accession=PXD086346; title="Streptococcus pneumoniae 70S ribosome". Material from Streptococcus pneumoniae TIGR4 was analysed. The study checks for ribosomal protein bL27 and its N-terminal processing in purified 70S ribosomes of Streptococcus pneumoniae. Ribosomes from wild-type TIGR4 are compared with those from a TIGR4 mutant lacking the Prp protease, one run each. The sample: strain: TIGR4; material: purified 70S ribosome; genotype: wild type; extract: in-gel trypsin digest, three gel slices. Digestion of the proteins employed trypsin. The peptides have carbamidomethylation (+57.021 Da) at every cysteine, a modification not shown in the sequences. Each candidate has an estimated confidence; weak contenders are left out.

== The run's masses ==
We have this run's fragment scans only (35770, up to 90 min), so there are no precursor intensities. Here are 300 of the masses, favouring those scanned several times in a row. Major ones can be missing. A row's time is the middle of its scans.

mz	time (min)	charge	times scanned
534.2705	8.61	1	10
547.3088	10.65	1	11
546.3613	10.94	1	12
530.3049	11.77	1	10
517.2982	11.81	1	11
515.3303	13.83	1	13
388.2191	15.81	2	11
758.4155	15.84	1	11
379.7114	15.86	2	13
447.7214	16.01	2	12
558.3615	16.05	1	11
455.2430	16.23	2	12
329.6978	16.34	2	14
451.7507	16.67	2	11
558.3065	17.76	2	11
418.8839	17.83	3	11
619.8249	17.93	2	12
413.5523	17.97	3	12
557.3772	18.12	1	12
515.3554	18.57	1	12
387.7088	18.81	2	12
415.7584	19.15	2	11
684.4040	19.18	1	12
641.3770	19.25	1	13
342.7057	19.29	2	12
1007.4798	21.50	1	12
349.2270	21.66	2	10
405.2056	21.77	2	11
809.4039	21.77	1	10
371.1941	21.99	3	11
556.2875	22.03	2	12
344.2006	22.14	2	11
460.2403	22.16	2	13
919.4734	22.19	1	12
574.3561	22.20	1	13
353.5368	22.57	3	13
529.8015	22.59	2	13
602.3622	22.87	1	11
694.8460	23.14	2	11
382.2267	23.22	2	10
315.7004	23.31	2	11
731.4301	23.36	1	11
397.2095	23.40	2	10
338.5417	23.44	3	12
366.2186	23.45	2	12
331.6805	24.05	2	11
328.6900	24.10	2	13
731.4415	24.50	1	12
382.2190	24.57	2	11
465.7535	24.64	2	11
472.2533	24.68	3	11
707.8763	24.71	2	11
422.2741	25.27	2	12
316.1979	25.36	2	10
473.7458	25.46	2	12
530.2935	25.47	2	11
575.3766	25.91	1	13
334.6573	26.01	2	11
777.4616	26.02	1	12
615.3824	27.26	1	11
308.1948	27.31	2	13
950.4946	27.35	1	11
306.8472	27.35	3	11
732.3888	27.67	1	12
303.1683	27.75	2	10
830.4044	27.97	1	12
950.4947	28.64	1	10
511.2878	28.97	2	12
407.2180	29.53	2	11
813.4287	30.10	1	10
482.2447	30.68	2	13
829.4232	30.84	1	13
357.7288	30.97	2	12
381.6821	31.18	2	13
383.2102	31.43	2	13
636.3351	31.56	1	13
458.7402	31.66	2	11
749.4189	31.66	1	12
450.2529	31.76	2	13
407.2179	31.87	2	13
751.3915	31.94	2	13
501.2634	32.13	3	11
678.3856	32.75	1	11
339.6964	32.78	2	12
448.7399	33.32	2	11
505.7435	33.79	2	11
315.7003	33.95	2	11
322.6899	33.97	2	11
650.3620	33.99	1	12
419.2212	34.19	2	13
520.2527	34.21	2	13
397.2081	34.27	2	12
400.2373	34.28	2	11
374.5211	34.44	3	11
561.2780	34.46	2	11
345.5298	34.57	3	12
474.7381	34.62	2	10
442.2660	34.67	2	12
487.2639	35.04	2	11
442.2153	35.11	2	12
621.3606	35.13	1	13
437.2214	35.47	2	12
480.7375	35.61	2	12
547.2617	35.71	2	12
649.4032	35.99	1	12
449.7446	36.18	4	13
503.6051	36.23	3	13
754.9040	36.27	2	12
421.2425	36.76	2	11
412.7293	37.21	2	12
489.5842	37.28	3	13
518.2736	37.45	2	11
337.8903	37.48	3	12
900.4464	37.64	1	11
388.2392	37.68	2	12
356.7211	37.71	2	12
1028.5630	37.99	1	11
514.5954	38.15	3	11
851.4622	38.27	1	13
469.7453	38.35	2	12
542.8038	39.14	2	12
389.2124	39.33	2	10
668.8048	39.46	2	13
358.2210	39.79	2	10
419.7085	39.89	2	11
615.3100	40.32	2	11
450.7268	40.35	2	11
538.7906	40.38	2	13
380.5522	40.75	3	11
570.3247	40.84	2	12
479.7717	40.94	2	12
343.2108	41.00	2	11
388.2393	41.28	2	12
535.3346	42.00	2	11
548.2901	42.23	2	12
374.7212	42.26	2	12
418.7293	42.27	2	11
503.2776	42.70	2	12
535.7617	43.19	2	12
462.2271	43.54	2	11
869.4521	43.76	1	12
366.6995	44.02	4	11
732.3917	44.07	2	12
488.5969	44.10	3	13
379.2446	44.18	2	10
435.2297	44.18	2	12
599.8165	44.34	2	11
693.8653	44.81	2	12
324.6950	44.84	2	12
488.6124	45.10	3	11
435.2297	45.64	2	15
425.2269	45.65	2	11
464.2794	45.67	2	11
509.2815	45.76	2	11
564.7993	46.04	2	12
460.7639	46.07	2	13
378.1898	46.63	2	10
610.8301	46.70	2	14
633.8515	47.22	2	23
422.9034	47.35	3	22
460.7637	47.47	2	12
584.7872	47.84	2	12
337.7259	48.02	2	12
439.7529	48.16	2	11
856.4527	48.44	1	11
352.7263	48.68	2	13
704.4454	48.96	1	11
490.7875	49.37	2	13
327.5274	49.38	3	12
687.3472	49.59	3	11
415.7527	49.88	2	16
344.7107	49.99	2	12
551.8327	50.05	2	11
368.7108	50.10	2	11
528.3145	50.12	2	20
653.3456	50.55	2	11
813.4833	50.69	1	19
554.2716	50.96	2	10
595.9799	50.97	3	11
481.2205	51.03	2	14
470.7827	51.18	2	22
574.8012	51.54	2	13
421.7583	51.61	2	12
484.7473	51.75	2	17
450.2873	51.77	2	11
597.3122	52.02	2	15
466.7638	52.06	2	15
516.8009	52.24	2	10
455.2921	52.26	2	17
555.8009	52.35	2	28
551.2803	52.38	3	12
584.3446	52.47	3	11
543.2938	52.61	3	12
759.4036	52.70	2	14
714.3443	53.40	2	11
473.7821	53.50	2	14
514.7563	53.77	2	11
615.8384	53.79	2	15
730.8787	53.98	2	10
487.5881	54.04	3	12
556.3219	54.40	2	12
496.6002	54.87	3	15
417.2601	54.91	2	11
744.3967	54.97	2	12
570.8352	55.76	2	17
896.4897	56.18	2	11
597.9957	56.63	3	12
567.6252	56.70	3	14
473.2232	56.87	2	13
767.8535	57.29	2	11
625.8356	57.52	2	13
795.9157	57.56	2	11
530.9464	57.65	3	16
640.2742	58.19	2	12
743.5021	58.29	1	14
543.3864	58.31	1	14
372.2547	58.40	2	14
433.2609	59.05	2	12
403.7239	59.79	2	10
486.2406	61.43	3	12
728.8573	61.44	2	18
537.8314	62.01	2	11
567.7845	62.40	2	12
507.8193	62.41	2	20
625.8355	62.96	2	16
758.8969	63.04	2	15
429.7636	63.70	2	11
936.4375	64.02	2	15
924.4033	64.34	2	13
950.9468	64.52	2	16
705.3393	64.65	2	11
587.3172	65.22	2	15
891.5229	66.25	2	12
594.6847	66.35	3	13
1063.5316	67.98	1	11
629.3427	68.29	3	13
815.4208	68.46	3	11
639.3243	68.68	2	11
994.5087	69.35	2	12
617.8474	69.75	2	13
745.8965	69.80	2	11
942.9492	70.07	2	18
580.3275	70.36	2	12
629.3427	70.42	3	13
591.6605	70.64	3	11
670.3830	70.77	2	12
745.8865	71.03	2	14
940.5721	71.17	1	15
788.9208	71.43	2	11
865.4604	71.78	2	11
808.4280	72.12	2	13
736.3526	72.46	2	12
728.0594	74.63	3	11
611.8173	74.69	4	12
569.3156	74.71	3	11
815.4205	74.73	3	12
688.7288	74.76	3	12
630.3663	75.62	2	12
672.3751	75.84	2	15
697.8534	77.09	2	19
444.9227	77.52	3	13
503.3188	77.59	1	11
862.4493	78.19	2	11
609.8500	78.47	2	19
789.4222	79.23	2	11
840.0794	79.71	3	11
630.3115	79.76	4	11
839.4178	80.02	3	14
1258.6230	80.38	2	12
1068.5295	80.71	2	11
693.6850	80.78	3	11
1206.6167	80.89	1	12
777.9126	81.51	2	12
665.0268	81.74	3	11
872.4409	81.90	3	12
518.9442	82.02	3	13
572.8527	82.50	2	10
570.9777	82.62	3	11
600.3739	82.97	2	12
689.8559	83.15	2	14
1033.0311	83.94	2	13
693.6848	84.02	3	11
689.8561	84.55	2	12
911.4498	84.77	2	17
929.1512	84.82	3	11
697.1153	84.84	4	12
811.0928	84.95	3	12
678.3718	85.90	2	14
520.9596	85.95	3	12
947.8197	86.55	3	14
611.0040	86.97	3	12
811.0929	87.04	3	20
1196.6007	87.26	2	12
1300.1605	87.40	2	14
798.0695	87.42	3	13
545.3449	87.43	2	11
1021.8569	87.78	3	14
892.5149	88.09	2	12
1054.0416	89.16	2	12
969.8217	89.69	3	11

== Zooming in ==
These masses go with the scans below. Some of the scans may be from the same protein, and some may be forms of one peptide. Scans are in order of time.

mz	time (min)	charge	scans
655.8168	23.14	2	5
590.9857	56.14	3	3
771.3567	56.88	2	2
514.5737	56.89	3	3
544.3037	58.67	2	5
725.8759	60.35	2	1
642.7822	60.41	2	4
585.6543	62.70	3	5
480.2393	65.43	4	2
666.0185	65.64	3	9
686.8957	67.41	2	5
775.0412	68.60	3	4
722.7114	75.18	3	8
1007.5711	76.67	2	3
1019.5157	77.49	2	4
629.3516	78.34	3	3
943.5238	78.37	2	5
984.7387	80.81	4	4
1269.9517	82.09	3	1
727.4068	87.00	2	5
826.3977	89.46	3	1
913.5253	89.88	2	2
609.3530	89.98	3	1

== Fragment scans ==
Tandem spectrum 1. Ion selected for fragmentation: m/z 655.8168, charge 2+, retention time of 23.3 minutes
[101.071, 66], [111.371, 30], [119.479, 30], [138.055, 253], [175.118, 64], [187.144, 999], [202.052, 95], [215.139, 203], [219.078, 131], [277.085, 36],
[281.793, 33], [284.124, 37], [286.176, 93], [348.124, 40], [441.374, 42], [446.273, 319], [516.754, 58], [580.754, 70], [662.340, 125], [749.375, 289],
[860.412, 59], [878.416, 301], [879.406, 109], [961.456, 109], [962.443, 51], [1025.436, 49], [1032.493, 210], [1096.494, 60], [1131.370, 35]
Likeliest peptide: TIAM(+15.99)ESTDGLTR 90%; alternatively TISMESTDGLTR 5%
Source protein: ATP synthase subunit beta (atpD, Q97PT6)
Assignments for the leading candidate:
[101.071, 66] "?", [111.371, 30] "?", [119.479, 30] "?", [138.055, 253] "?", [175.118, 64] "y1", [187.144, 999] "a2", [202.052, 95] "?", [215.139, 203] "b2", [219.078, 131] "int AM(+15.99)", [277.085, 36] "int M(+15.99)E",
[281.793, 33] "?", [284.124, 37] "?", [286.176, 93] "b3", [348.124, 40] "int AM(+15.99)E", [441.374, 42] "?", [446.273, 319] "y4", [516.754, 58] "?", [580.754, 70] "?", [662.340, 125] "y6", [749.375, 289] "y7",
[860.412, 59] "y8-H2O", [878.416, 301] "y8", [879.406, 109] "?", [961.456, 109] "y9-CH4SO", [962.443, 51] "?", [1025.436, 49] "?", [1032.493, 210] "y10-CH4SO", [1096.494, 60] "y10", [1131.370, 35] "?"

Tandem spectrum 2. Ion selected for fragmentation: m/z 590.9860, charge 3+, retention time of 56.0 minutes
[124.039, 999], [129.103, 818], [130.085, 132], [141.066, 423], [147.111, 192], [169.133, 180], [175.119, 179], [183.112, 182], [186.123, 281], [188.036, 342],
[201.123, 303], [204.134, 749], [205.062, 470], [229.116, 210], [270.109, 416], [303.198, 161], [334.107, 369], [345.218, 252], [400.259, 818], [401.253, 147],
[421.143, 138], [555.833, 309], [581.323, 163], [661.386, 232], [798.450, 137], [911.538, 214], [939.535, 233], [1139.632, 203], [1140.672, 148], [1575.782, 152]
Likeliest peptide: GM(+15.99)EVLDTGRPISVPVGK 90%
Source protein: ATP synthase subunit beta (atpD, Q97PT6)
Assignments:
[124.039, 999] "?", [129.103, 818] "y1-H2O", [130.085, 132] "y1-NH3", [141.066, 423] "b2-CH4SO", [147.111, 192] "y1", [169.133, 180] "?", [175.119, 179] "?", [183.112, 182] "?", [186.123, 281] "y2-H2O", [188.036, 342] "?",
[201.123, 303] "?", [204.134, 749] "y2", [205.062, 470] "b2", [229.116, 210] "?", [270.109, 416] "b3-CH4SO", [303.198, 161] "y3", [334.107, 369] "b3", [345.218, 252] "?", [400.259, 818] "y4", [401.253, 147] "?",
[421.143, 138] "?", [555.833, 309] "y11^2", [581.323, 163] "?", [661.386, 232] "y13-NH3^2", [798.450, 137] "?", [911.538, 214] "?", [939.535, 233] "?", [1139.632, 203] "?", [1140.672, 148] "?", [1575.782, 152] "?"

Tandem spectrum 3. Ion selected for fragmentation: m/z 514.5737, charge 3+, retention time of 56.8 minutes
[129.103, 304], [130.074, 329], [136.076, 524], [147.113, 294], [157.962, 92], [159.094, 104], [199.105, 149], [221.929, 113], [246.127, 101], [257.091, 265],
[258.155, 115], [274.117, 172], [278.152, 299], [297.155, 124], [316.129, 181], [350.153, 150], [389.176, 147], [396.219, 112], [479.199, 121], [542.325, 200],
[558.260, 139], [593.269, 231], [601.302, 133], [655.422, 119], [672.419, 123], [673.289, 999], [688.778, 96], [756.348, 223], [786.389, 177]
Likeliest peptide: TREGNDLYWEMK 99%
Source protein: ATP synthase subunit beta (atpD, Q97PT6)
Assignments:
[129.103, 304] "y1-H2O", [130.074, 329] "?", [136.076, 524] "imm. Y", [147.113, 294] "y1", [157.962, 92] "?", [159.094, 104] "imm. W", [199.105, 149] "?", [221.929, 113] "?", [246.127, 101] "?", [257.091, 265] "?",
[258.155, 115] "b2", [274.117, 172] "?", [278.152, 299] "y2", [297.155, 124] "?", [316.129, 181] "int WE", [350.153, 150] "?", [389.176, 147] "?", [396.219, 112] "?", [479.199, 121] "?", [542.325, 200] "?",
[558.260, 139] "b5", [593.269, 231] "y4", [601.302, 133] "?", [655.422, 119] "?", [672.419, 123] "?", [673.289, 999] "b6", [688.778, 96] "?", [756.348, 223] "y5", [786.389, 177] "b7"

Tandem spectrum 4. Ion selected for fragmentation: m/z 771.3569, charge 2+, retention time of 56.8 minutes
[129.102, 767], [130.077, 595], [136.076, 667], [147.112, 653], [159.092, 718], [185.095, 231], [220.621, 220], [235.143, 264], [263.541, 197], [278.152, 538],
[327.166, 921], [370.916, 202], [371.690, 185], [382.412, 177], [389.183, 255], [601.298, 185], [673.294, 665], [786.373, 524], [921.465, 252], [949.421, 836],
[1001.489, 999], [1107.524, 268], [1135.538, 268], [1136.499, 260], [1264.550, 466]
The same neutral mass as scan 3, in a different charge state and at about the same time. Recurring here: scan 3's b6, b7, y1 and y2.
Likeliest peptide: TREGNDLYWEMK 99%
Source protein: ATP synthase subunit beta (atpD, Q97PT6)
Assignments:
[129.102, 767] "y1-H2O", [130.077, 595] "?", [136.076, 667] "imm. Y", [147.112, 653] "y1", [159.092, 718] "imm. W", [185.095, 231] "?", [220.621, 220] "?", [235.143, 264] "?", [263.541, 197] "?", [278.152, 538] "y2",
[327.166, 921] "?", [370.916, 202] "?", [371.690, 185] "?", [382.412, 177] "?", [389.183, 255] "y3-H2O", [601.298, 185] "?", [673.294, 665] "b6", [786.373, 524] "b7", [921.465, 252] "?", [949.421, 836] "b8",
[1001.489, 999] "?", [1107.524, 268] "a9", [1135.538, 268] "b9", [1136.499, 260] "?", [1264.550, 466] "b10"

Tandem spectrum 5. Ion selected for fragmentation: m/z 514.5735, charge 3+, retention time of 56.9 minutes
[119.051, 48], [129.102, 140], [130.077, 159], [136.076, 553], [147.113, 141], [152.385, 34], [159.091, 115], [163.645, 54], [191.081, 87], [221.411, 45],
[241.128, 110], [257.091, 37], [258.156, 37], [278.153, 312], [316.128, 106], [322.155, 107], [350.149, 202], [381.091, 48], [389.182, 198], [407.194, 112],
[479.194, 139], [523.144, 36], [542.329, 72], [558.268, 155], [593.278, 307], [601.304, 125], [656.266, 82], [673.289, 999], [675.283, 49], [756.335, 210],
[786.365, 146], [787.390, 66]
Same neutral mass as scan 4, at another charge and at about the same time. The peaks in common include scan 4's b6, b7, y1 and y2.
Likeliest peptide: TREGNDLYWEMK 99%
Source protein: ATP synthase subunit beta (atpD, Q97PT6)
Assignments:
[119.051, 48] "?", [129.102, 140] "y1-H2O", [130.077, 159] "?", [136.076, 553] "imm. Y", [147.113, 141] "y1", [152.385, 34] "?", [159.091, 115] "imm. W", [163.645, 54] "?", [191.081, 87] "?", [221.411, 45] "?",
[241.128, 110] "b2-NH3", [257.091, 37] "?", [258.156, 37] "b2", [278.153, 312] "y2", [316.128, 106] "int WE", [322.155, 107] "int YW-CO", [350.149, 202] "int YW", [381.091, 48] "?", [389.182, 198] "y3-H2O", [407.194, 112] "y3",
[479.194, 139] "int YWE", [523.144, 36] "?", [542.329, 72] "?", [558.268, 155] "b5", [593.278, 307] "y4", [601.304, 125] "?", [656.266, 82] "b6-NH3", [673.289, 999] "b6", [675.283, 49] "?", [756.335, 210] "y5",
[786.365, 146] "b7", [787.390, 66] "?"

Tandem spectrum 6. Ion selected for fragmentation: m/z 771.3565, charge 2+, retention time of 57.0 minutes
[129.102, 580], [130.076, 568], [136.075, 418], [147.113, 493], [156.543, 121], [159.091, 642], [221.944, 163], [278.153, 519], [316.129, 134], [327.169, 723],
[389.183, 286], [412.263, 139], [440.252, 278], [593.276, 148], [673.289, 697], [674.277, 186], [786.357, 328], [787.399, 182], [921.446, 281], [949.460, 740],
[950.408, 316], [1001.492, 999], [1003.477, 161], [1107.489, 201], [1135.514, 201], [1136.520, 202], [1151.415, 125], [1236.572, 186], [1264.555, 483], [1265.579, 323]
The same neutral mass as scan 5, in a different charge state and at about the same time. Shared peaks include scan 5's b6, y1, y2 and y4.
Likeliest peptide: TREGNDLYWEMK 90%
Source protein: ATP synthase subunit beta (atpD, Q97PT6)
Assignments:
[129.102, 580] "y1-H2O", [130.076, 568] "?", [136.075, 418] "imm. Y", [147.113, 493] "y1", [156.543, 121] "?", [159.091, 642] "imm. W", [221.944, 163] "?", [278.153, 519] "y2", [316.129, 134] "?", [327.169, 723] "?",
[389.183, 286] "y3-H2O", [412.263, 139] "?", [440.252, 278] "?", [593.276, 148] "y4", [673.289, 697] "b6", [674.277, 186] "?", [786.357, 328] "?", [787.399, 182] "?", [921.446, 281] "?", [949.460, 740] "?",
[950.408, 316] "?", [1001.492, 999] "?", [1003.477, 161] "?", [1107.489, 201] "?", [1135.514, 201] "b9", [1136.520, 202] "b9 M+1", [1151.415, 125] "?", [1236.572, 186] "?", [1264.555, 483] "b10", [1265.579, 323] "?"

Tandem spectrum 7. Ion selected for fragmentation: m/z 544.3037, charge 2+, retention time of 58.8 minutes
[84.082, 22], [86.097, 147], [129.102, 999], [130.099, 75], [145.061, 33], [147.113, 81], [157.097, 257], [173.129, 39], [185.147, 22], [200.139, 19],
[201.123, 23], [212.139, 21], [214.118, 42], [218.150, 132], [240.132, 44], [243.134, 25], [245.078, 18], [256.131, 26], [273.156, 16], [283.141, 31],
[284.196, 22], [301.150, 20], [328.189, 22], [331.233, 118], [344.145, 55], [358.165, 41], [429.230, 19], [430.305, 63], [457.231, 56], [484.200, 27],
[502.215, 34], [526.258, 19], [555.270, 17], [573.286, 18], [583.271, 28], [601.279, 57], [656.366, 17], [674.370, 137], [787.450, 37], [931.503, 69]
Likeliest peptide: GVGSIEDVIAK 99%
Source protein: ATP synthase subunit beta (atpD, Q97PT6)
Assignments:
[84.082, 22] "imm. K-NH3", [86.097, 147] "imm. L/I", [129.102, 999] "a2", [130.099, 75] "?", [145.061, 33] "int GS", [147.113, 81] "y1", [157.097, 257] "b2", [173.129, 39] "?", [185.147, 22] "?", [200.139, 19] "y2-H2O",
[201.123, 23] "y2-NH3", [212.139, 21] "?", [214.118, 42] "b3", [218.150, 132] "y2", [240.132, 44] "?", [243.134, 25] "int IE", [245.078, 18] "int ED", [256.131, 26] "?", [273.156, 16] "a4", [283.141, 31] "b4-H2O",
[284.196, 22] "int VIA", [301.150, 20] "b4", [328.189, 22] "int DVI", [331.233, 118] "y3", [344.145, 55] "int EDV", [358.165, 41] "?", [429.230, 19] "y8-NH3^2", [430.305, 63] "y4", [457.231, 56] "int IEDV", [484.200, 27] "?",
[502.215, 34] "?", [526.258, 19] "?", [555.270, 17] "?", [573.286, 18] "?", [583.271, 28] "?", [601.279, 57] "?", [656.366, 17] "y6-H2O", [674.370, 137] "y6", [787.450, 37] "y7", [931.503, 69] "y9"

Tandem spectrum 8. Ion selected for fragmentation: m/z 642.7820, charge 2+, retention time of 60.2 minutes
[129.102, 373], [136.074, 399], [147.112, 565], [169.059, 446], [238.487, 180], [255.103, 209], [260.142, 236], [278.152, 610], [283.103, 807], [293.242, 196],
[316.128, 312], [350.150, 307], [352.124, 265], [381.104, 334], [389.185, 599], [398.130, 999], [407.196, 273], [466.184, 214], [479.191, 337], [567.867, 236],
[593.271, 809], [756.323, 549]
Compared with scan 6, the neutral mass is about 257.15 Da lighter. The peaks in common include that scan's y1, y2 and y4.
Likeliest peptide: EGNDLYWEMK 99%
Source protein: ATP synthase subunit beta (atpD, Q97PT6)
Assignments:
[129.102, 373] "y1-H2O", [136.074, 399] "imm. Y", [147.112, 565] "y1", [169.059, 446] "b2-H2O", [238.487, 180] "?", [255.103, 209] "?", [260.142, 236] "y2-H2O", [278.152, 610] "y2", [283.103, 807] "b3-H2O", [293.242, 196] "?",
[316.128, 312] "int WE", [350.150, 307] "int YW", [352.124, 265] "?", [381.104, 334] "?", [389.185, 599] "y3-H2O", [398.130, 999] "b4-H2O", [407.196, 273] "y3", [466.184, 214] "?", [479.191, 337] "int YWE", [567.867, 236] "?",
[593.271, 809] "y4", [756.323, 549] "y5"

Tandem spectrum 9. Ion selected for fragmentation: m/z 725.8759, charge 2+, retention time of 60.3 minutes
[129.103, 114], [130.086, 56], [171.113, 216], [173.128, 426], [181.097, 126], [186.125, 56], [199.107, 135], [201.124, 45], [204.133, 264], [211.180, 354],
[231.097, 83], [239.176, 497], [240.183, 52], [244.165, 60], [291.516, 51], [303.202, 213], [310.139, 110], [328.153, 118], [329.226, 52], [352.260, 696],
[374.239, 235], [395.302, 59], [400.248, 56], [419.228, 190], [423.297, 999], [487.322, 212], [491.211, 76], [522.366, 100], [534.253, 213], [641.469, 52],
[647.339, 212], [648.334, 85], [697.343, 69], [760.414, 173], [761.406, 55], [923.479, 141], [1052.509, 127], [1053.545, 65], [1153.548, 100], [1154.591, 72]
Likeliest peptide: SIPTEYLIDSQGK 99%
Source protein: Thioredoxin family protein (SP_1000, A0A0H2UPR5)
Assignments:
[129.103, 114] "y1-H2O", [130.086, 56] "y1-NH3", [171.113, 216] "?", [173.128, 426] "a2", [181.097, 126] "?", [186.125, 56] "y2-H2O", [199.107, 135] "?", [201.124, 45] "b2", [204.133, 264] "y2", [211.180, 354] "?",
[231.097, 83] "?", [239.176, 497] "?", [240.183, 52] "?", [244.165, 60] "?", [291.516, 51] "?", [303.202, 213] "?", [310.139, 110] "int PTE-H2O", [328.153, 118] "int PTE", [329.226, 52] "?", [352.260, 696] "?",
[374.239, 235] "?", [395.302, 59] "?", [400.248, 56] "?", [419.228, 190] "y4", [423.297, 999] "?", [487.322, 212] "?", [491.211, 76] "int PTEY", [522.366, 100] "?", [534.253, 213] "y5", [641.469, 52] "?",
[647.339, 212] "y6", [648.334, 85] "?", [697.343, 69] "?", [760.414, 173] "y7", [761.406, 55] "?", [923.479, 141] "y8", [1052.509, 127] "y9", [1053.545, 65] "?", [1153.548, 100] "?", [1154.591, 72] "?"

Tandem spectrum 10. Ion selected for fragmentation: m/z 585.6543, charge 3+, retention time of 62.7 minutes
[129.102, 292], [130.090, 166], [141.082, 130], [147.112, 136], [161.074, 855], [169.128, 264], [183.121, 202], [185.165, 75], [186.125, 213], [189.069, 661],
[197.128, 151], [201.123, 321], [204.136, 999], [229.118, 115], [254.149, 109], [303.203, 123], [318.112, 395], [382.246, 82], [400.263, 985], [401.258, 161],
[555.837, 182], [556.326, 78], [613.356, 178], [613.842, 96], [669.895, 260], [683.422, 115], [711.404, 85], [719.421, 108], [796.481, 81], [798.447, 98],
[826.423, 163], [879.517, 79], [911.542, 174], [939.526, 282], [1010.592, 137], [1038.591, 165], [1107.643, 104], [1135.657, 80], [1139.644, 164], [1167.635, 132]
Relative to scan 2, this peptide measures about 16.00 Da lighter. Shared peaks include that scan's y1, y2, y3, y4 and y11^2. Shifted by that mass: scan 2's b2 to 189.069, b3 to 318.112.
Likeliest peptide: GMEVLDTGRPISVPVGK 99%
Source protein: ATP synthase subunit beta (atpD, Q97PT6)
Assignments:
[129.102, 292] "y1-H2O", [130.090, 166] "?", [141.082, 130] "?", [147.112, 136] "y1", [161.074, 855] "a2", [169.128, 264] "?", [183.121, 202] "?", [185.165, 75] "?", [186.125, 213] "y2-H2O", [189.069, 661] "b2",
[197.128, 151] "int VP", [201.123, 321] "int IS", [204.136, 999] "y2", [229.118, 115] "int EV", [254.149, 109] "int PVG", [303.203, 123] "y3", [318.112, 395] "b3", [382.246, 82] "y4-H2O", [400.263, 985] "y4", [401.258, 161] "?",
[555.837, 182] "y11^2", [556.326, 78] "?", [613.356, 178] "y12^2", [613.842, 96] "?", [669.895, 260] "y13^2", [683.422, 115] "?", [711.404, 85] "?", [719.421, 108] "y14^2", [796.481, 81] "y8", [798.447, 98] "?",
[826.423, 163] "?", [879.517, 79] "?", [911.542, 174] "?", [939.526, 282] "?", [1010.592, 137] "?", [1038.591, 165] "?", [1107.643, 104] "?", [1135.657, 80] "?", [1139.644, 164] "?", [1167.635, 132] "?"

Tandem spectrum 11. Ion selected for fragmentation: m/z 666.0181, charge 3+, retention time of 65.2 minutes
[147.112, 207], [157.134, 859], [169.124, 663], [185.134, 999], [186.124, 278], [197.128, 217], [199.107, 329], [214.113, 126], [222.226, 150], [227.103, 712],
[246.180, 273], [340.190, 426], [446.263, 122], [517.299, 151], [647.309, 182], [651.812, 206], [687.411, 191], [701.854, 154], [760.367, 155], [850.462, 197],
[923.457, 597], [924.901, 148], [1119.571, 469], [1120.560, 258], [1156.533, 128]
Likeliest peptide: ALAPEIVGEEHYAVAAEVK 90%
Source protein: ATP synthase subunit beta (atpD, Q97PT6)
Assignments:
[147.112, 207] "y1", [157.134, 859] "a2", [169.124, 663] "?", [185.134, 999] "?", [186.124, 278] "?", [197.128, 217] "?", [199.107, 329] "?", [214.113, 126] "?", [222.226, 150] "?", [227.103, 712] "?",
[246.180, 273] "y2", [340.190, 426] "?", [446.263, 122] "y4", [517.299, 151] "y5", [647.309, 182] "?", [651.812, 206] "y12^2", [687.411, 191] "y7", [701.854, 154] "?", [760.367, 155] "?", [850.462, 197] "y8",
[923.457, 597] "?", [924.901, 148] "?", [1119.571, 469] "?", [1120.560, 258] "?", [1156.533, 128] "?"

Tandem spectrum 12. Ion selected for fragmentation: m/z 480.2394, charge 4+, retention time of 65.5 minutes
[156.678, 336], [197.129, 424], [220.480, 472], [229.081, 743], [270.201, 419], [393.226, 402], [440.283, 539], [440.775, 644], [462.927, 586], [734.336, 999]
Likeliest peptide: EILDGKYDHLPEDAFR 60%; alternatively anything else 40%
Source protein: ATP synthase subunit beta (atpD, Q97PT6), if the peptide is right
Assignments:
[156.678, 336] "?", [197.129, 424] "?", [220.480, 472] "?", [229.081, 743] "?", [270.201, 419] "?", [393.226, 402] "y3", [440.283, 539] "?", [440.775, 644] "?", [462.927, 586] "?", [734.336, 999] "y6"

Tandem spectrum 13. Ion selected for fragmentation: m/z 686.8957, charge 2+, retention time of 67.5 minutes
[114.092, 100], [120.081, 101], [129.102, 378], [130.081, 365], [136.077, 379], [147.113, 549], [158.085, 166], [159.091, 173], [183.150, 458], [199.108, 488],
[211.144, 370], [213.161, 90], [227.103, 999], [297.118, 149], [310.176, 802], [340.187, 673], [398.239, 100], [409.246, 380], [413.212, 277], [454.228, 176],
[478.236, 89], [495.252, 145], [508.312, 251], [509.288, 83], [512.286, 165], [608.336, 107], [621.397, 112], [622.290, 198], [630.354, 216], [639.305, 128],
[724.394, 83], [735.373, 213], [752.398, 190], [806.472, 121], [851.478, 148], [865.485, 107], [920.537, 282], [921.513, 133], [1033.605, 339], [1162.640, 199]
Likeliest peptide: LPEINNALVVYK 99%
Source protein: ATP synthase subunit beta (atpD, Q97PT6)
Assignments:
[114.092, 100] "?", [120.081, 101] "?", [129.102, 378] "y1-H2O", [130.081, 365] "?", [136.077, 379] "imm. Y", [147.113, 549] "y1", [158.085, 166] "?", [159.091, 173] "?", [183.150, 458] "a2", [199.108, 488] "int PE-CO",
[211.144, 370] "b2", [213.161, 90] "int LV", [227.103, 999] "int PE", [297.118, 149] "?", [310.176, 802] "y2", [340.187, 673] "b3", [398.239, 100] "int NALV", [409.246, 380] "y3", [413.212, 277] "int INNA", [454.228, 176] "int PEIN",
[478.236, 89] "?", [495.252, 145] "?", [508.312, 251] "y4", [509.288, 83] "?", [512.286, 165] "?", [608.336, 107] "?", [621.397, 112] "y5", [622.290, 198] "?", [630.354, 216] "y11^2", [639.305, 128] "int PEINNA",
[724.394, 83] "a7", [735.373, 213] "b7-NH3", [752.398, 190] "b7", [806.472, 121] "y7", [851.478, 148] "?", [865.485, 107] "b8", [920.537, 282] "?", [921.513, 133] "?", [1033.605, 339] "y9", [1162.640, 199] "y10"

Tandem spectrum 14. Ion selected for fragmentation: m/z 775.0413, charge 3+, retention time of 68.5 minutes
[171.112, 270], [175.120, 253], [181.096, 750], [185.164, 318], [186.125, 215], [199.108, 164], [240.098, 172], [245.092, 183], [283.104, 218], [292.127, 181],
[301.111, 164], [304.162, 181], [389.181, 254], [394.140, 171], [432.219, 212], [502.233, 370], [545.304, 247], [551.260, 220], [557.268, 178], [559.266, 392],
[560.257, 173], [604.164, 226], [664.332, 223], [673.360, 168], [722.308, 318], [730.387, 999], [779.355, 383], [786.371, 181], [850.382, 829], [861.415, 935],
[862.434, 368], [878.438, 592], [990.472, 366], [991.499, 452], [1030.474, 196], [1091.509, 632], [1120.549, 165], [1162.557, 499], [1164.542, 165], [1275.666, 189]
Likeliest peptide: M(+15.99)PSAVGYQPTLATEMGQLQER 99%
Source protein: ATP synthase subunit beta (atpD, Q97PT6)
Assignments:
[171.112, 270] "int AV", [175.120, 253] "y1", [181.096, 750] "b2-CH4SO", [185.164, 318] "?", [186.125, 215] "?", [199.108, 164] "int PT", [240.098, 172] "?", [245.092, 183] "b2", [283.104, 218] "?", [292.127, 181] "int YQ",
[301.111, 164] "?", [304.162, 181] "y2", [389.181, 254] "int YQP", [394.140, 171] "?", [432.219, 212] "y3", [502.233, 370] "b5", [545.304, 247] "y4", [551.260, 220] "?", [557.268, 178] "?", [559.266, 392] "b6",
[560.257, 173] "?", [604.164, 226] "?", [664.332, 223] "?", [673.360, 168] "y5", [722.308, 318] "b7", [730.387, 999] "y6", [779.355, 383] "?", [786.371, 181] "?", [850.382, 829] "b8", [861.415, 935] "y7",
[862.434, 368] "?", [878.438, 592] "?", [990.472, 366] "y8", [991.499, 452] "?", [1030.474, 196] "b10-H2O", [1091.509, 632] "y9", [1120.549, 165] "?", [1162.557, 499] "y10", [1164.542, 165] "?", [1275.666, 189] "?"

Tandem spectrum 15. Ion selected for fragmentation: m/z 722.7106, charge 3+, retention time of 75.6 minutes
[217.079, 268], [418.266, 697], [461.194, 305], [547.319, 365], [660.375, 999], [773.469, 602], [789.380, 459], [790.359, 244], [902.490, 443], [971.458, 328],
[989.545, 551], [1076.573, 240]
Likeliest peptide: KAPTFDELSTSSEILETGIK 90%
Source protein: ATP synthase subunit beta (atpD, Q97PT6)
Assignments:
[217.079, 268] "int SE", [418.266, 697] "y4", [461.194, 305] "?", [547.319, 365] "y5", [660.375, 999] "?", [773.469, 602] "y7", [789.380, 459] "b7", [790.359, 244] "?", [902.490, 443] "?", [971.458, 328] "?",
[989.545, 551] "y9", [1076.573, 240] "y10"

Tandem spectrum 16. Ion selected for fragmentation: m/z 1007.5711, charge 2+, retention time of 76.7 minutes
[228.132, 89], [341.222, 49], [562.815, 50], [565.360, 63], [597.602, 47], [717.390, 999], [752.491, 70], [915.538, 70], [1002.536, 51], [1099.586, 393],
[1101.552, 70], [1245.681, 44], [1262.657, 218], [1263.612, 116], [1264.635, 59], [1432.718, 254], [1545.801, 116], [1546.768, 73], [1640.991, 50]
Likeliest peptide: KLVQLGIYPAVDPLASSSR 90%
Source protein: ATP synthase subunit beta (atpD, Q97PT6)
Assignments:
[228.132, 89] "int VQ", [341.222, 49] "?", [562.815, 50] "?", [565.360, 63] "b5-NH3", [597.602, 47] "?", [717.390, 999] "y7", [752.491, 70] "b7", [915.538, 70] "?", [1002.536, 51] "y10", [1099.586, 393] "y11",
[1101.552, 70] "?", [1245.681, 44] "?", [1262.657, 218] "y12", [1263.612, 116] "?", [1264.635, 59] "?", [1432.718, 254] "y14", [1545.801, 116] "y15", [1546.768, 73] "?", [1640.991, 50] "?"

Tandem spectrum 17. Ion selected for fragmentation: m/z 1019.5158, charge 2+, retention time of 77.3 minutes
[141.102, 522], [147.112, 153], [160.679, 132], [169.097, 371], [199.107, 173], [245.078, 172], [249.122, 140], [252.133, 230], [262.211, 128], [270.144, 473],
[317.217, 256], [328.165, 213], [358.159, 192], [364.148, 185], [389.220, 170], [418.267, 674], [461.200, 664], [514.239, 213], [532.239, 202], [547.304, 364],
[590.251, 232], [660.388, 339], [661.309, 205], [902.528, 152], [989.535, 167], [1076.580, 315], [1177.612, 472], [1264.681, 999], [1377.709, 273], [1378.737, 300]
Against scan 15, the neutral mass is about 128.09 Da lighter. The peaks in common include that scan's y4, y9 and y10.
Likeliest peptide: APTFDELSTSSEILETGIK 99%
Source protein: ATP synthase subunit beta (atpD, Q97PT6)
Assignments:
[141.102, 522] "a2", [147.112, 153] "y1", [160.679, 132] "?", [169.097, 371] "b2", [199.107, 173] "int PT", [245.078, 172] "int DE", [249.122, 140] "int TF", [252.133, 230] "b3-H2O", [262.211, 128] "?", [270.144, 473] "b3",
[317.217, 256] "y3", [328.165, 213] "?", [358.159, 192] "int DEL", [364.148, 185] "int TFD", [389.220, 170] "?", [418.267, 674] "y4", [461.200, 664] "int PTFD", [514.239, 213] "b5-H2O", [532.239, 202] "b5", [547.304, 364] "y5",
[590.251, 232] "?", [660.388, 339] "y6", [661.309, 205] "?", [902.528, 152] "y8", [989.535, 167] "y9", [1076.580, 315] "y10", [1177.612, 472] "y11", [1264.681, 999] "y12", [1377.709, 273] "?", [1378.737, 300] "?"

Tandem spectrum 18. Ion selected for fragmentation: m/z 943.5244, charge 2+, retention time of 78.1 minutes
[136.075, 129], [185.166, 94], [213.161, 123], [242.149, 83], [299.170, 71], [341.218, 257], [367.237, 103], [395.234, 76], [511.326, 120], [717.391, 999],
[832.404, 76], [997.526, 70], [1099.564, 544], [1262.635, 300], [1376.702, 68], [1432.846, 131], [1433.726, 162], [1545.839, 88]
Against scan 16, the neutral mass is about 128.09 Da lighter. Shared peaks include that scan's y7, y11 and y12.
Likeliest peptide: LVQLGIYPAVDPLASSSR 90%
Source protein: ATP synthase subunit beta (atpD, Q97PT6)
Assignments:
[136.075, 129] "imm. Y", [185.166, 94] "a2", [213.161, 123] "b2", [242.149, 83] "int QL", [299.170, 71] "int QLG", [341.218, 257] "b3", [367.237, 103] "?", [395.234, 76] "?", [511.326, 120] "b5", [717.391, 999] "y7",
[832.404, 76] "y8", [997.526, 70] "?", [1099.564, 544] "y11", [1262.635, 300] "y12", [1376.702, 68] "?", [1432.846, 131] "b14-H2O", [1433.726, 162] "?", [1545.839, 88] "y15"

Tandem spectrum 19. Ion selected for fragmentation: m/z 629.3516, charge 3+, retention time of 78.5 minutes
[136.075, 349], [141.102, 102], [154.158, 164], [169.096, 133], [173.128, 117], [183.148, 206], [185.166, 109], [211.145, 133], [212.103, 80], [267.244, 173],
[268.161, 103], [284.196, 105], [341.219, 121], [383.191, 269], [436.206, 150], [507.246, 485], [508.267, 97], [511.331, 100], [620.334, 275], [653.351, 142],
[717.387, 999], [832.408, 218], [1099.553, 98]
The same neutral mass as scan 18, at another charge and at about the same time. Shared peaks include that scan's b3, b5, y7, y8 and y11.
Likeliest peptide: LVQLGIYPAVDPLASSSR 90%
Source protein: ATP synthase subunit beta (atpD, Q97PT6)
Assignments:
[136.075, 349] "imm. Y", [141.102, 102] "int PA-CO", [154.158, 164] "?", [169.096, 133] "int PA", [173.128, 117] "?", [183.148, 206] "?", [185.166, 109] "a2", [211.145, 133] "?", [212.103, 80] "?", [267.244, 173] "?",
[268.161, 103] "int PAV", [284.196, 105] "int LGI", [341.219, 121] "b3", [383.191, 269] "int PAVD", [436.206, 150] "y4", [507.246, 485] "y5", [508.267, 97] "?", [511.331, 100] "b5", [620.334, 275] "y6", [653.351, 142] "?",
[717.387, 999] "y7", [832.408, 218] "y8", [1099.553, 98] "y11"

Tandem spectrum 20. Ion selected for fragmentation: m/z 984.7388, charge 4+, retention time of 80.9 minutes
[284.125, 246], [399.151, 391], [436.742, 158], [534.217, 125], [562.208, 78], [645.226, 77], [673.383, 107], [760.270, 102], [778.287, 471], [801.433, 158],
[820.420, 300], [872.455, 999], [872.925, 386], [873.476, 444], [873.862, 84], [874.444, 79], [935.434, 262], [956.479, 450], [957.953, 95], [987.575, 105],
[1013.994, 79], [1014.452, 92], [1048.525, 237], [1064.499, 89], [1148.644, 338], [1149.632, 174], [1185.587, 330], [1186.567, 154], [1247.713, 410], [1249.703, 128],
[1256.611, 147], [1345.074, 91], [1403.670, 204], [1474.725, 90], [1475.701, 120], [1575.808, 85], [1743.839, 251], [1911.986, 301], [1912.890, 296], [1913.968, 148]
Likeliest peptide: KGSVTSIQAIYVPADDYTDPAPATAFAHLDSTTNLER 90%
Source protein: ATP synthase subunit beta (atpD, Q97PT6)
Assignments:
[284.125, 246] "int PAD", [399.151, 391] "int PADD", [436.742, 158] "b9^2", [534.217, 125] "?", [562.208, 78] "?", [645.226, 77] "?", [673.383, 107] "b7", [760.270, 102] "?", [778.287, 471] "?", [801.433, 158] "b8",
[820.420, 300] "y7", [872.455, 999] "?", [872.925, 386] "?", [873.476, 444] "?", [873.862, 84] "?", [874.444, 79] "?", [935.434, 262] "y8", [956.479, 450] "y18^2", [957.953, 95] "?", [987.575, 105] "?",
[1013.994, 79] "y19^2", [1014.452, 92] "?", [1048.525, 237] "y9", [1064.499, 89] "y20^2", [1148.644, 338] "b11", [1149.632, 174] "?", [1185.587, 330] "y10", [1186.567, 154] "?", [1247.713, 410] "b12", [1249.703, 128] "?",
[1256.611, 147] "y11", [1345.074, 91] "?", [1403.670, 204] "y12", [1474.725, 90] "y13", [1475.701, 120] "?", [1575.808, 85] "?", [1743.839, 251] "y16", [1911.986, 301] "y18", [1912.890, 296] "?", [1913.968, 148] "?"

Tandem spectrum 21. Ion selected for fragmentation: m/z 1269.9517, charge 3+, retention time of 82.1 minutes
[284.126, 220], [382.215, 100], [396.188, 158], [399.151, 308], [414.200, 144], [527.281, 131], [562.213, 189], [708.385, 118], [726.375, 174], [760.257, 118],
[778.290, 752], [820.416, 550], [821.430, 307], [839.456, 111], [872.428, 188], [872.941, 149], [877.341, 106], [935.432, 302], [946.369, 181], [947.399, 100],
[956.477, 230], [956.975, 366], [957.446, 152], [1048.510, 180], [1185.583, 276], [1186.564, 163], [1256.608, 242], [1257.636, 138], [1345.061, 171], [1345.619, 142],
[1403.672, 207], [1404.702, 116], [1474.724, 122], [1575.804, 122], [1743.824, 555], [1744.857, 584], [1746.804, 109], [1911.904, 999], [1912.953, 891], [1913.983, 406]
Against scan 20, the neutral mass is about 128.09 Da lighter. Recurring here: scan 20's y7, y8, y9, y10, y11, y12, y13 and y18^2.
Likeliest peptide: GSVTSIQAIYVPADDYTDPAPATAFAHLDSTTNLER 90%
Source protein: ATP synthase subunit beta (atpD, Q97PT6)
Assignments:
[284.126, 220] "?", [382.215, 100] "?", [396.188, 158] "?", [399.151, 308] "int PADD", [414.200, 144] "b5-H2O", [527.281, 131] "b6-H2O", [562.213, 189] "int PADDY", [708.385, 118] "?", [726.375, 174] "b8-H2O", [760.257, 118] "?",
[778.290, 752] "?", [820.416, 550] "y7", [821.430, 307] "?", [839.456, 111] "b9-H2O", [872.428, 188] "y16^2", [872.941, 149] "?", [877.341, 106] "?", [935.432, 302] "y8", [946.369, 181] "?", [947.399, 100] "?",
[956.477, 230] "y18^2", [956.975, 366] "y18^2 M+1", [957.446, 152] "?", [1048.510, 180] "y9", [1185.583, 276] "y10", [1186.564, 163] "?", [1256.608, 242] "y11", [1257.636, 138] "?", [1345.061, 171] "?", [1345.619, 142] "?",
[1403.672, 207] "y12", [1404.702, 116] "?", [1474.724, 122] "y13", [1575.804, 122] "y14", [1743.824, 555] "b34-H2O^2", [1744.857, 584] "?", [1746.804, 109] "?", [1911.904, 999] "y18", [1912.953, 891] "?", [1913.983, 406] "?"

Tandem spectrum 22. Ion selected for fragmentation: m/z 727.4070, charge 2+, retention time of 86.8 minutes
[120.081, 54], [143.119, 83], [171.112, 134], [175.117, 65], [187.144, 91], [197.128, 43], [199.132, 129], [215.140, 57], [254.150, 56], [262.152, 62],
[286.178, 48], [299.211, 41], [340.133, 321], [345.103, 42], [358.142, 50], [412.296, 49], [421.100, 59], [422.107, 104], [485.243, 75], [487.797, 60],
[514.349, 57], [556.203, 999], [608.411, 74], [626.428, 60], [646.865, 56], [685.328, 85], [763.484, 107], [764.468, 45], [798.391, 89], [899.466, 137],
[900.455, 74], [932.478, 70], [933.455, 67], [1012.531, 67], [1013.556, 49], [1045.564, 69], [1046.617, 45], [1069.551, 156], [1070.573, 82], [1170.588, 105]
Likeliest peptide: VALTGLTIAEYFR 99%
Source protein: ATP synthase subunit beta (atpD, Q97PT6)
Assignments:
[120.081, 54] "imm. F", [143.119, 83] "a2", [171.112, 134] "b2", [175.117, 65] "y1", [187.144, 91] "?", [197.128, 43] "?", [199.132, 129] "?", [215.140, 57] "?", [254.150, 56] "?", [262.152, 62] "?",
[286.178, 48] "?", [299.211, 41] "?", [340.133, 321] "?", [345.103, 42] "?", [358.142, 50] "?", [412.296, 49] "?", [421.100, 59] "?", [422.107, 104] "?", [485.243, 75] "y3", [487.797, 60] "?",
[514.349, 57] "?", [556.203, 999] "?", [608.411, 74] "?", [626.428, 60] "?", [646.865, 56] "?", [685.328, 85] "y5", [763.484, 107] "?", [764.468, 45] "?", [798.391, 89] "y6", [899.466, 137] "y7",
[900.455, 74] "?", [932.478, 70] "?", [933.455, 67] "?", [1012.531, 67] "y8", [1013.556, 49] "?", [1045.564, 69] "?", [1046.617, 45] "?", [1069.551, 156] "y9", [1070.573, 82] "?", [1170.588, 105] "y10"

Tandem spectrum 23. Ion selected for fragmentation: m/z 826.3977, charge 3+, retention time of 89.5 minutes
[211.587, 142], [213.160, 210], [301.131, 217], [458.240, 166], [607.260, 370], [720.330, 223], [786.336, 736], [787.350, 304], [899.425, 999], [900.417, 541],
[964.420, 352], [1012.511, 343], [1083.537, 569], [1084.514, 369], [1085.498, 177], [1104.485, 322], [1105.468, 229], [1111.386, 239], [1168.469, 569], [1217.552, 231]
Likeliest peptide: YHELQDIIAILGM(+15.99)DELSDEEK 90%
Source protein: ATP synthase subunit beta (atpD, Q97PT6)
Assignments:
[211.587, 142] "?", [213.160, 210] "?", [301.131, 217] "b2", [458.240, 166] "?", [607.260, 370] "y5", [720.330, 223] "y6", [786.336, 736] "b6", [787.350, 304] "?", [899.425, 999] "b7", [900.417, 541] "?",
[964.420, 352] "y8", [1012.511, 343] "b8", [1083.537, 569] "b9", [1084.514, 369] "?", [1085.498, 177] "?", [1104.485, 322] "?", [1105.468, 229] "?", [1111.386, 239] "?", [1168.469, 569] "y10", [1217.552, 231] "y11-CH4SO"

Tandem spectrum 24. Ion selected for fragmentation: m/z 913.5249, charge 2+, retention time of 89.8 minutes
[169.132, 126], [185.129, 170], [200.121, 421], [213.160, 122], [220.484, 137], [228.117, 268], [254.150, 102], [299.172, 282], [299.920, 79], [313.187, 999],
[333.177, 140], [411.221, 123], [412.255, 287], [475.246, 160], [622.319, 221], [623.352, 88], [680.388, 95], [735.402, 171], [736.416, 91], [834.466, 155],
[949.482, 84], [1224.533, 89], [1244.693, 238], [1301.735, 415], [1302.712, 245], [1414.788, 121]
Likeliest peptide: IAQVIGPVVDVLFAAGEK 99%
Source protein: ATP synthase subunit beta (atpD, Q97PT6)
Assignments:
[169.132, 126] "?", [185.129, 170] "b2", [200.121, 421] "?", [213.160, 122] "int VI", [220.484, 137] "?", [228.117, 268] "?", [254.150, 102] "int GPV", [299.172, 282] "int AQV", [299.920, 79] "?", [313.187, 999] "b3",
[333.177, 140] "y3", [411.221, 123] "int PVVD", [412.255, 287] "b4", [475.246, 160] "y5", [622.319, 221] "y6", [623.352, 88] "?", [680.388, 95] "?", [735.402, 171] "y7", [736.416, 91] "?", [834.466, 155] "y8",
[949.482, 84] "y9", [1224.533, 89] "?", [1244.693, 238] "y12", [1301.735, 415] "y13", [1302.712, 245] "?", [1414.788, 121] "y14"

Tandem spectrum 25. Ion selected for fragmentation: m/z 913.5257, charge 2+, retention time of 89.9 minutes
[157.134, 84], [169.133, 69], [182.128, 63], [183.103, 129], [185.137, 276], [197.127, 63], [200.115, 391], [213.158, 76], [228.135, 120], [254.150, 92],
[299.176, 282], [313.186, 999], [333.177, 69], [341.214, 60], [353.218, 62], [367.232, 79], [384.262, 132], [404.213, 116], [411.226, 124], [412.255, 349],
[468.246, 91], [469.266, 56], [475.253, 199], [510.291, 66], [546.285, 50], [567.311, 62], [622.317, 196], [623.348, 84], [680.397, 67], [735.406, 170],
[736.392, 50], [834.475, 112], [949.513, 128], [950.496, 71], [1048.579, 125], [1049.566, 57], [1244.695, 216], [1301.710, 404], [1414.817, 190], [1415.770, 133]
Same precursor as scan 24 and at about the same time. The peaks in common include scan 24's y3, y5, y6, y7, y8, y12, y13 and y14.
Likeliest peptide: IAQVIGPVVDVLFAAGEK 99%
Source protein: ATP synthase subunit beta (atpD, Q97PT6)
Assignments:
[157.134, 84] "a2", [169.133, 69] "?", [182.128, 63] "?", [183.103, 129] "?", [185.137, 276] "?", [197.127, 63] "?", [200.115, 391] "?", [213.158, 76] "int VI", [228.135, 120] "int QV", [254.150, 92] "int GPV",
[299.176, 282] "?", [313.186, 999] "b3", [333.177, 69] "y3", [341.214, 60] "?", [353.218, 62] "int GPVV", [367.232, 79] "?", [384.262, 132] "a4", [404.213, 116] "y4", [411.226, 124] "int PVVD", [412.255, 349] "b4",
[468.246, 91] "?", [469.266, 56] "?", [475.253, 199] "y5", [510.291, 66] "int PVVDV", [546.285, 50] "?", [567.311, 62] "?", [622.317, 196] "y6", [623.348, 84] "?", [680.397, 67] "?", [735.406, 170] "y7",
[736.392, 50] "?", [834.475, 112] "y8", [949.513, 128] "y9", [950.496, 71] "?", [1048.579, 125] "y10", [1049.566, 57] "?", [1244.695, 216] "y12", [1301.710, 404] "y13", [1414.817, 190] "y14", [1415.770, 133] "?"

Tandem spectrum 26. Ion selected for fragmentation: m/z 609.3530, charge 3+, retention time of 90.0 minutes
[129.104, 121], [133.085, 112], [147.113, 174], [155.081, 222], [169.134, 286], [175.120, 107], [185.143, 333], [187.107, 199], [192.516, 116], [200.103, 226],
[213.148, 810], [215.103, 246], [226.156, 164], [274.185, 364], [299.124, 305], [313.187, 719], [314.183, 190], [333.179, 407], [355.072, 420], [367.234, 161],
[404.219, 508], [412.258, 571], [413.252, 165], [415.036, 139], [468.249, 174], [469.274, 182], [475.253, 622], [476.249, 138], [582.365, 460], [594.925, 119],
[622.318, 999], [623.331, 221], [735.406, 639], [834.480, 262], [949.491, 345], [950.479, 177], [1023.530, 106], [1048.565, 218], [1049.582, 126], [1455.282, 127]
Same neutral mass as scan 25, in a different charge state and at about the same time. Recurring here: that scan's y3, y4, y5, y6, y7, y8, y9 and y10.
Likeliest peptide: IAQVIGPVVDVLFAAGEK 99%
Source protein: ATP synthase subunit beta (atpD, Q97PT6)
Assignments:
[129.104, 121] "y1-H2O", [133.085, 112] "?", [147.113, 174] "y1", [155.081, 222] "int GP", [169.134, 286] "?", [175.120, 107] "?", [185.143, 333] "?", [187.107, 199] "int VD-CO", [192.516, 116] "?", [200.103, 226] "int AQ",
[213.148, 810] "?", [215.103, 246] "int VD", [226.156, 164] "?", [274.185, 364] "?", [299.124, 305] "?", [313.187, 719] "b3", [314.183, 190] "?", [333.179, 407] "y3", [355.072, 420] "?", [367.234, 161] "int VIGP",
[404.219, 508] "y4", [412.258, 571] "b4", [413.252, 165] "?", [415.036, 139] "?", [468.249, 174] "?", [469.274, 182] "?", [475.253, 622] "y5", [476.249, 138] "?", [582.365, 460] "b6", [594.925, 119] "?",
[622.318, 999] "y6", [623.331, 221] "?", [735.406, 639] "y7", [834.480, 262] "y8", [949.491, 345] "y9", [950.479, 177] "?", [1023.530, 106] "?", [1048.565, 218] "y10", [1049.582, 126] "?", [1455.282, 127] "?"

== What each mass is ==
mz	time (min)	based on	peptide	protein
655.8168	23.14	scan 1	TIAM(+15.99)ESTDGLTR	atpD
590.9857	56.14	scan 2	GM(+15.99)EVLDTGRPISVPVGK	atpD
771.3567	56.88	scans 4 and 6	TREGNDLYWEMK	atpD
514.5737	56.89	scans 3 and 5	TREGNDLYWEMK	atpD
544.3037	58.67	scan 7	GVGSIEDVIAK	atpD
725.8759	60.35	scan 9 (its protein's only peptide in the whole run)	SIPTEYLIDSQGK	Thioredoxin family protein (A0A0H2UPR5) (rests on one peptide)
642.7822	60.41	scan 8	EGNDLYWEMK	atpD
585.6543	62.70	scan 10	GMEVLDTGRPISVPVGK	atpD
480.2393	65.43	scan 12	EILDGKYDHLPEDAFR (uncertain)	atpD, if the peptide is right
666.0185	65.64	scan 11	ALAPEIVGEEHYAVAAEVK	atpD
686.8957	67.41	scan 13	LPEINNALVVYK	atpD
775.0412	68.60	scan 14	M(+15.99)PSAVGYQPTLATEMGQLQER	atpD
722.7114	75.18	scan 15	KAPTFDELSTSSEILETGIK	atpD
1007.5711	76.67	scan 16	KLVQLGIYPAVDPLASSSR	atpD
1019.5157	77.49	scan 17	APTFDELSTSSEILETGIK	atpD
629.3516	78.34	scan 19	LVQLGIYPAVDPLASSSR	atpD
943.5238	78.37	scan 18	LVQLGIYPAVDPLASSSR	atpD
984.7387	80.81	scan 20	KGSVTSIQAIYVPADDYTDPAPATAFAHLDSTTNLER	atpD
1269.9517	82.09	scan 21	GSVTSIQAIYVPADDYTDPAPATAFAHLDSTTNLER	atpD
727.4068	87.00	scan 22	VALTGLTIAEYFR	atpD
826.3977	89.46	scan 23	YHELQDIIAILGM(+15.99)DELSDEEK	atpD
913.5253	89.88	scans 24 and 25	IAQVIGPVVDVLFAAGEK	atpD
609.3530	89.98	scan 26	IAQVIGPVVDVLFAAGEK	atpD

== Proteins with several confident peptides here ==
- Scans 1, 2, 3, 4, 5, 6, 7, 8, 10, 11, 13, 14, 15, 16, 17, 18, 19, 20, 21, 22, 23, 24, 25 and 26: 17 peptides of ATP synthase subunit beta (atpD, Q97PT6). These scans cover residues 6-35, 58-86, 118-137, 189-200, 225-237, 268-288, 294-368, 374-394 and 452-462 of its 468 residues. Scan 12 may belong here too.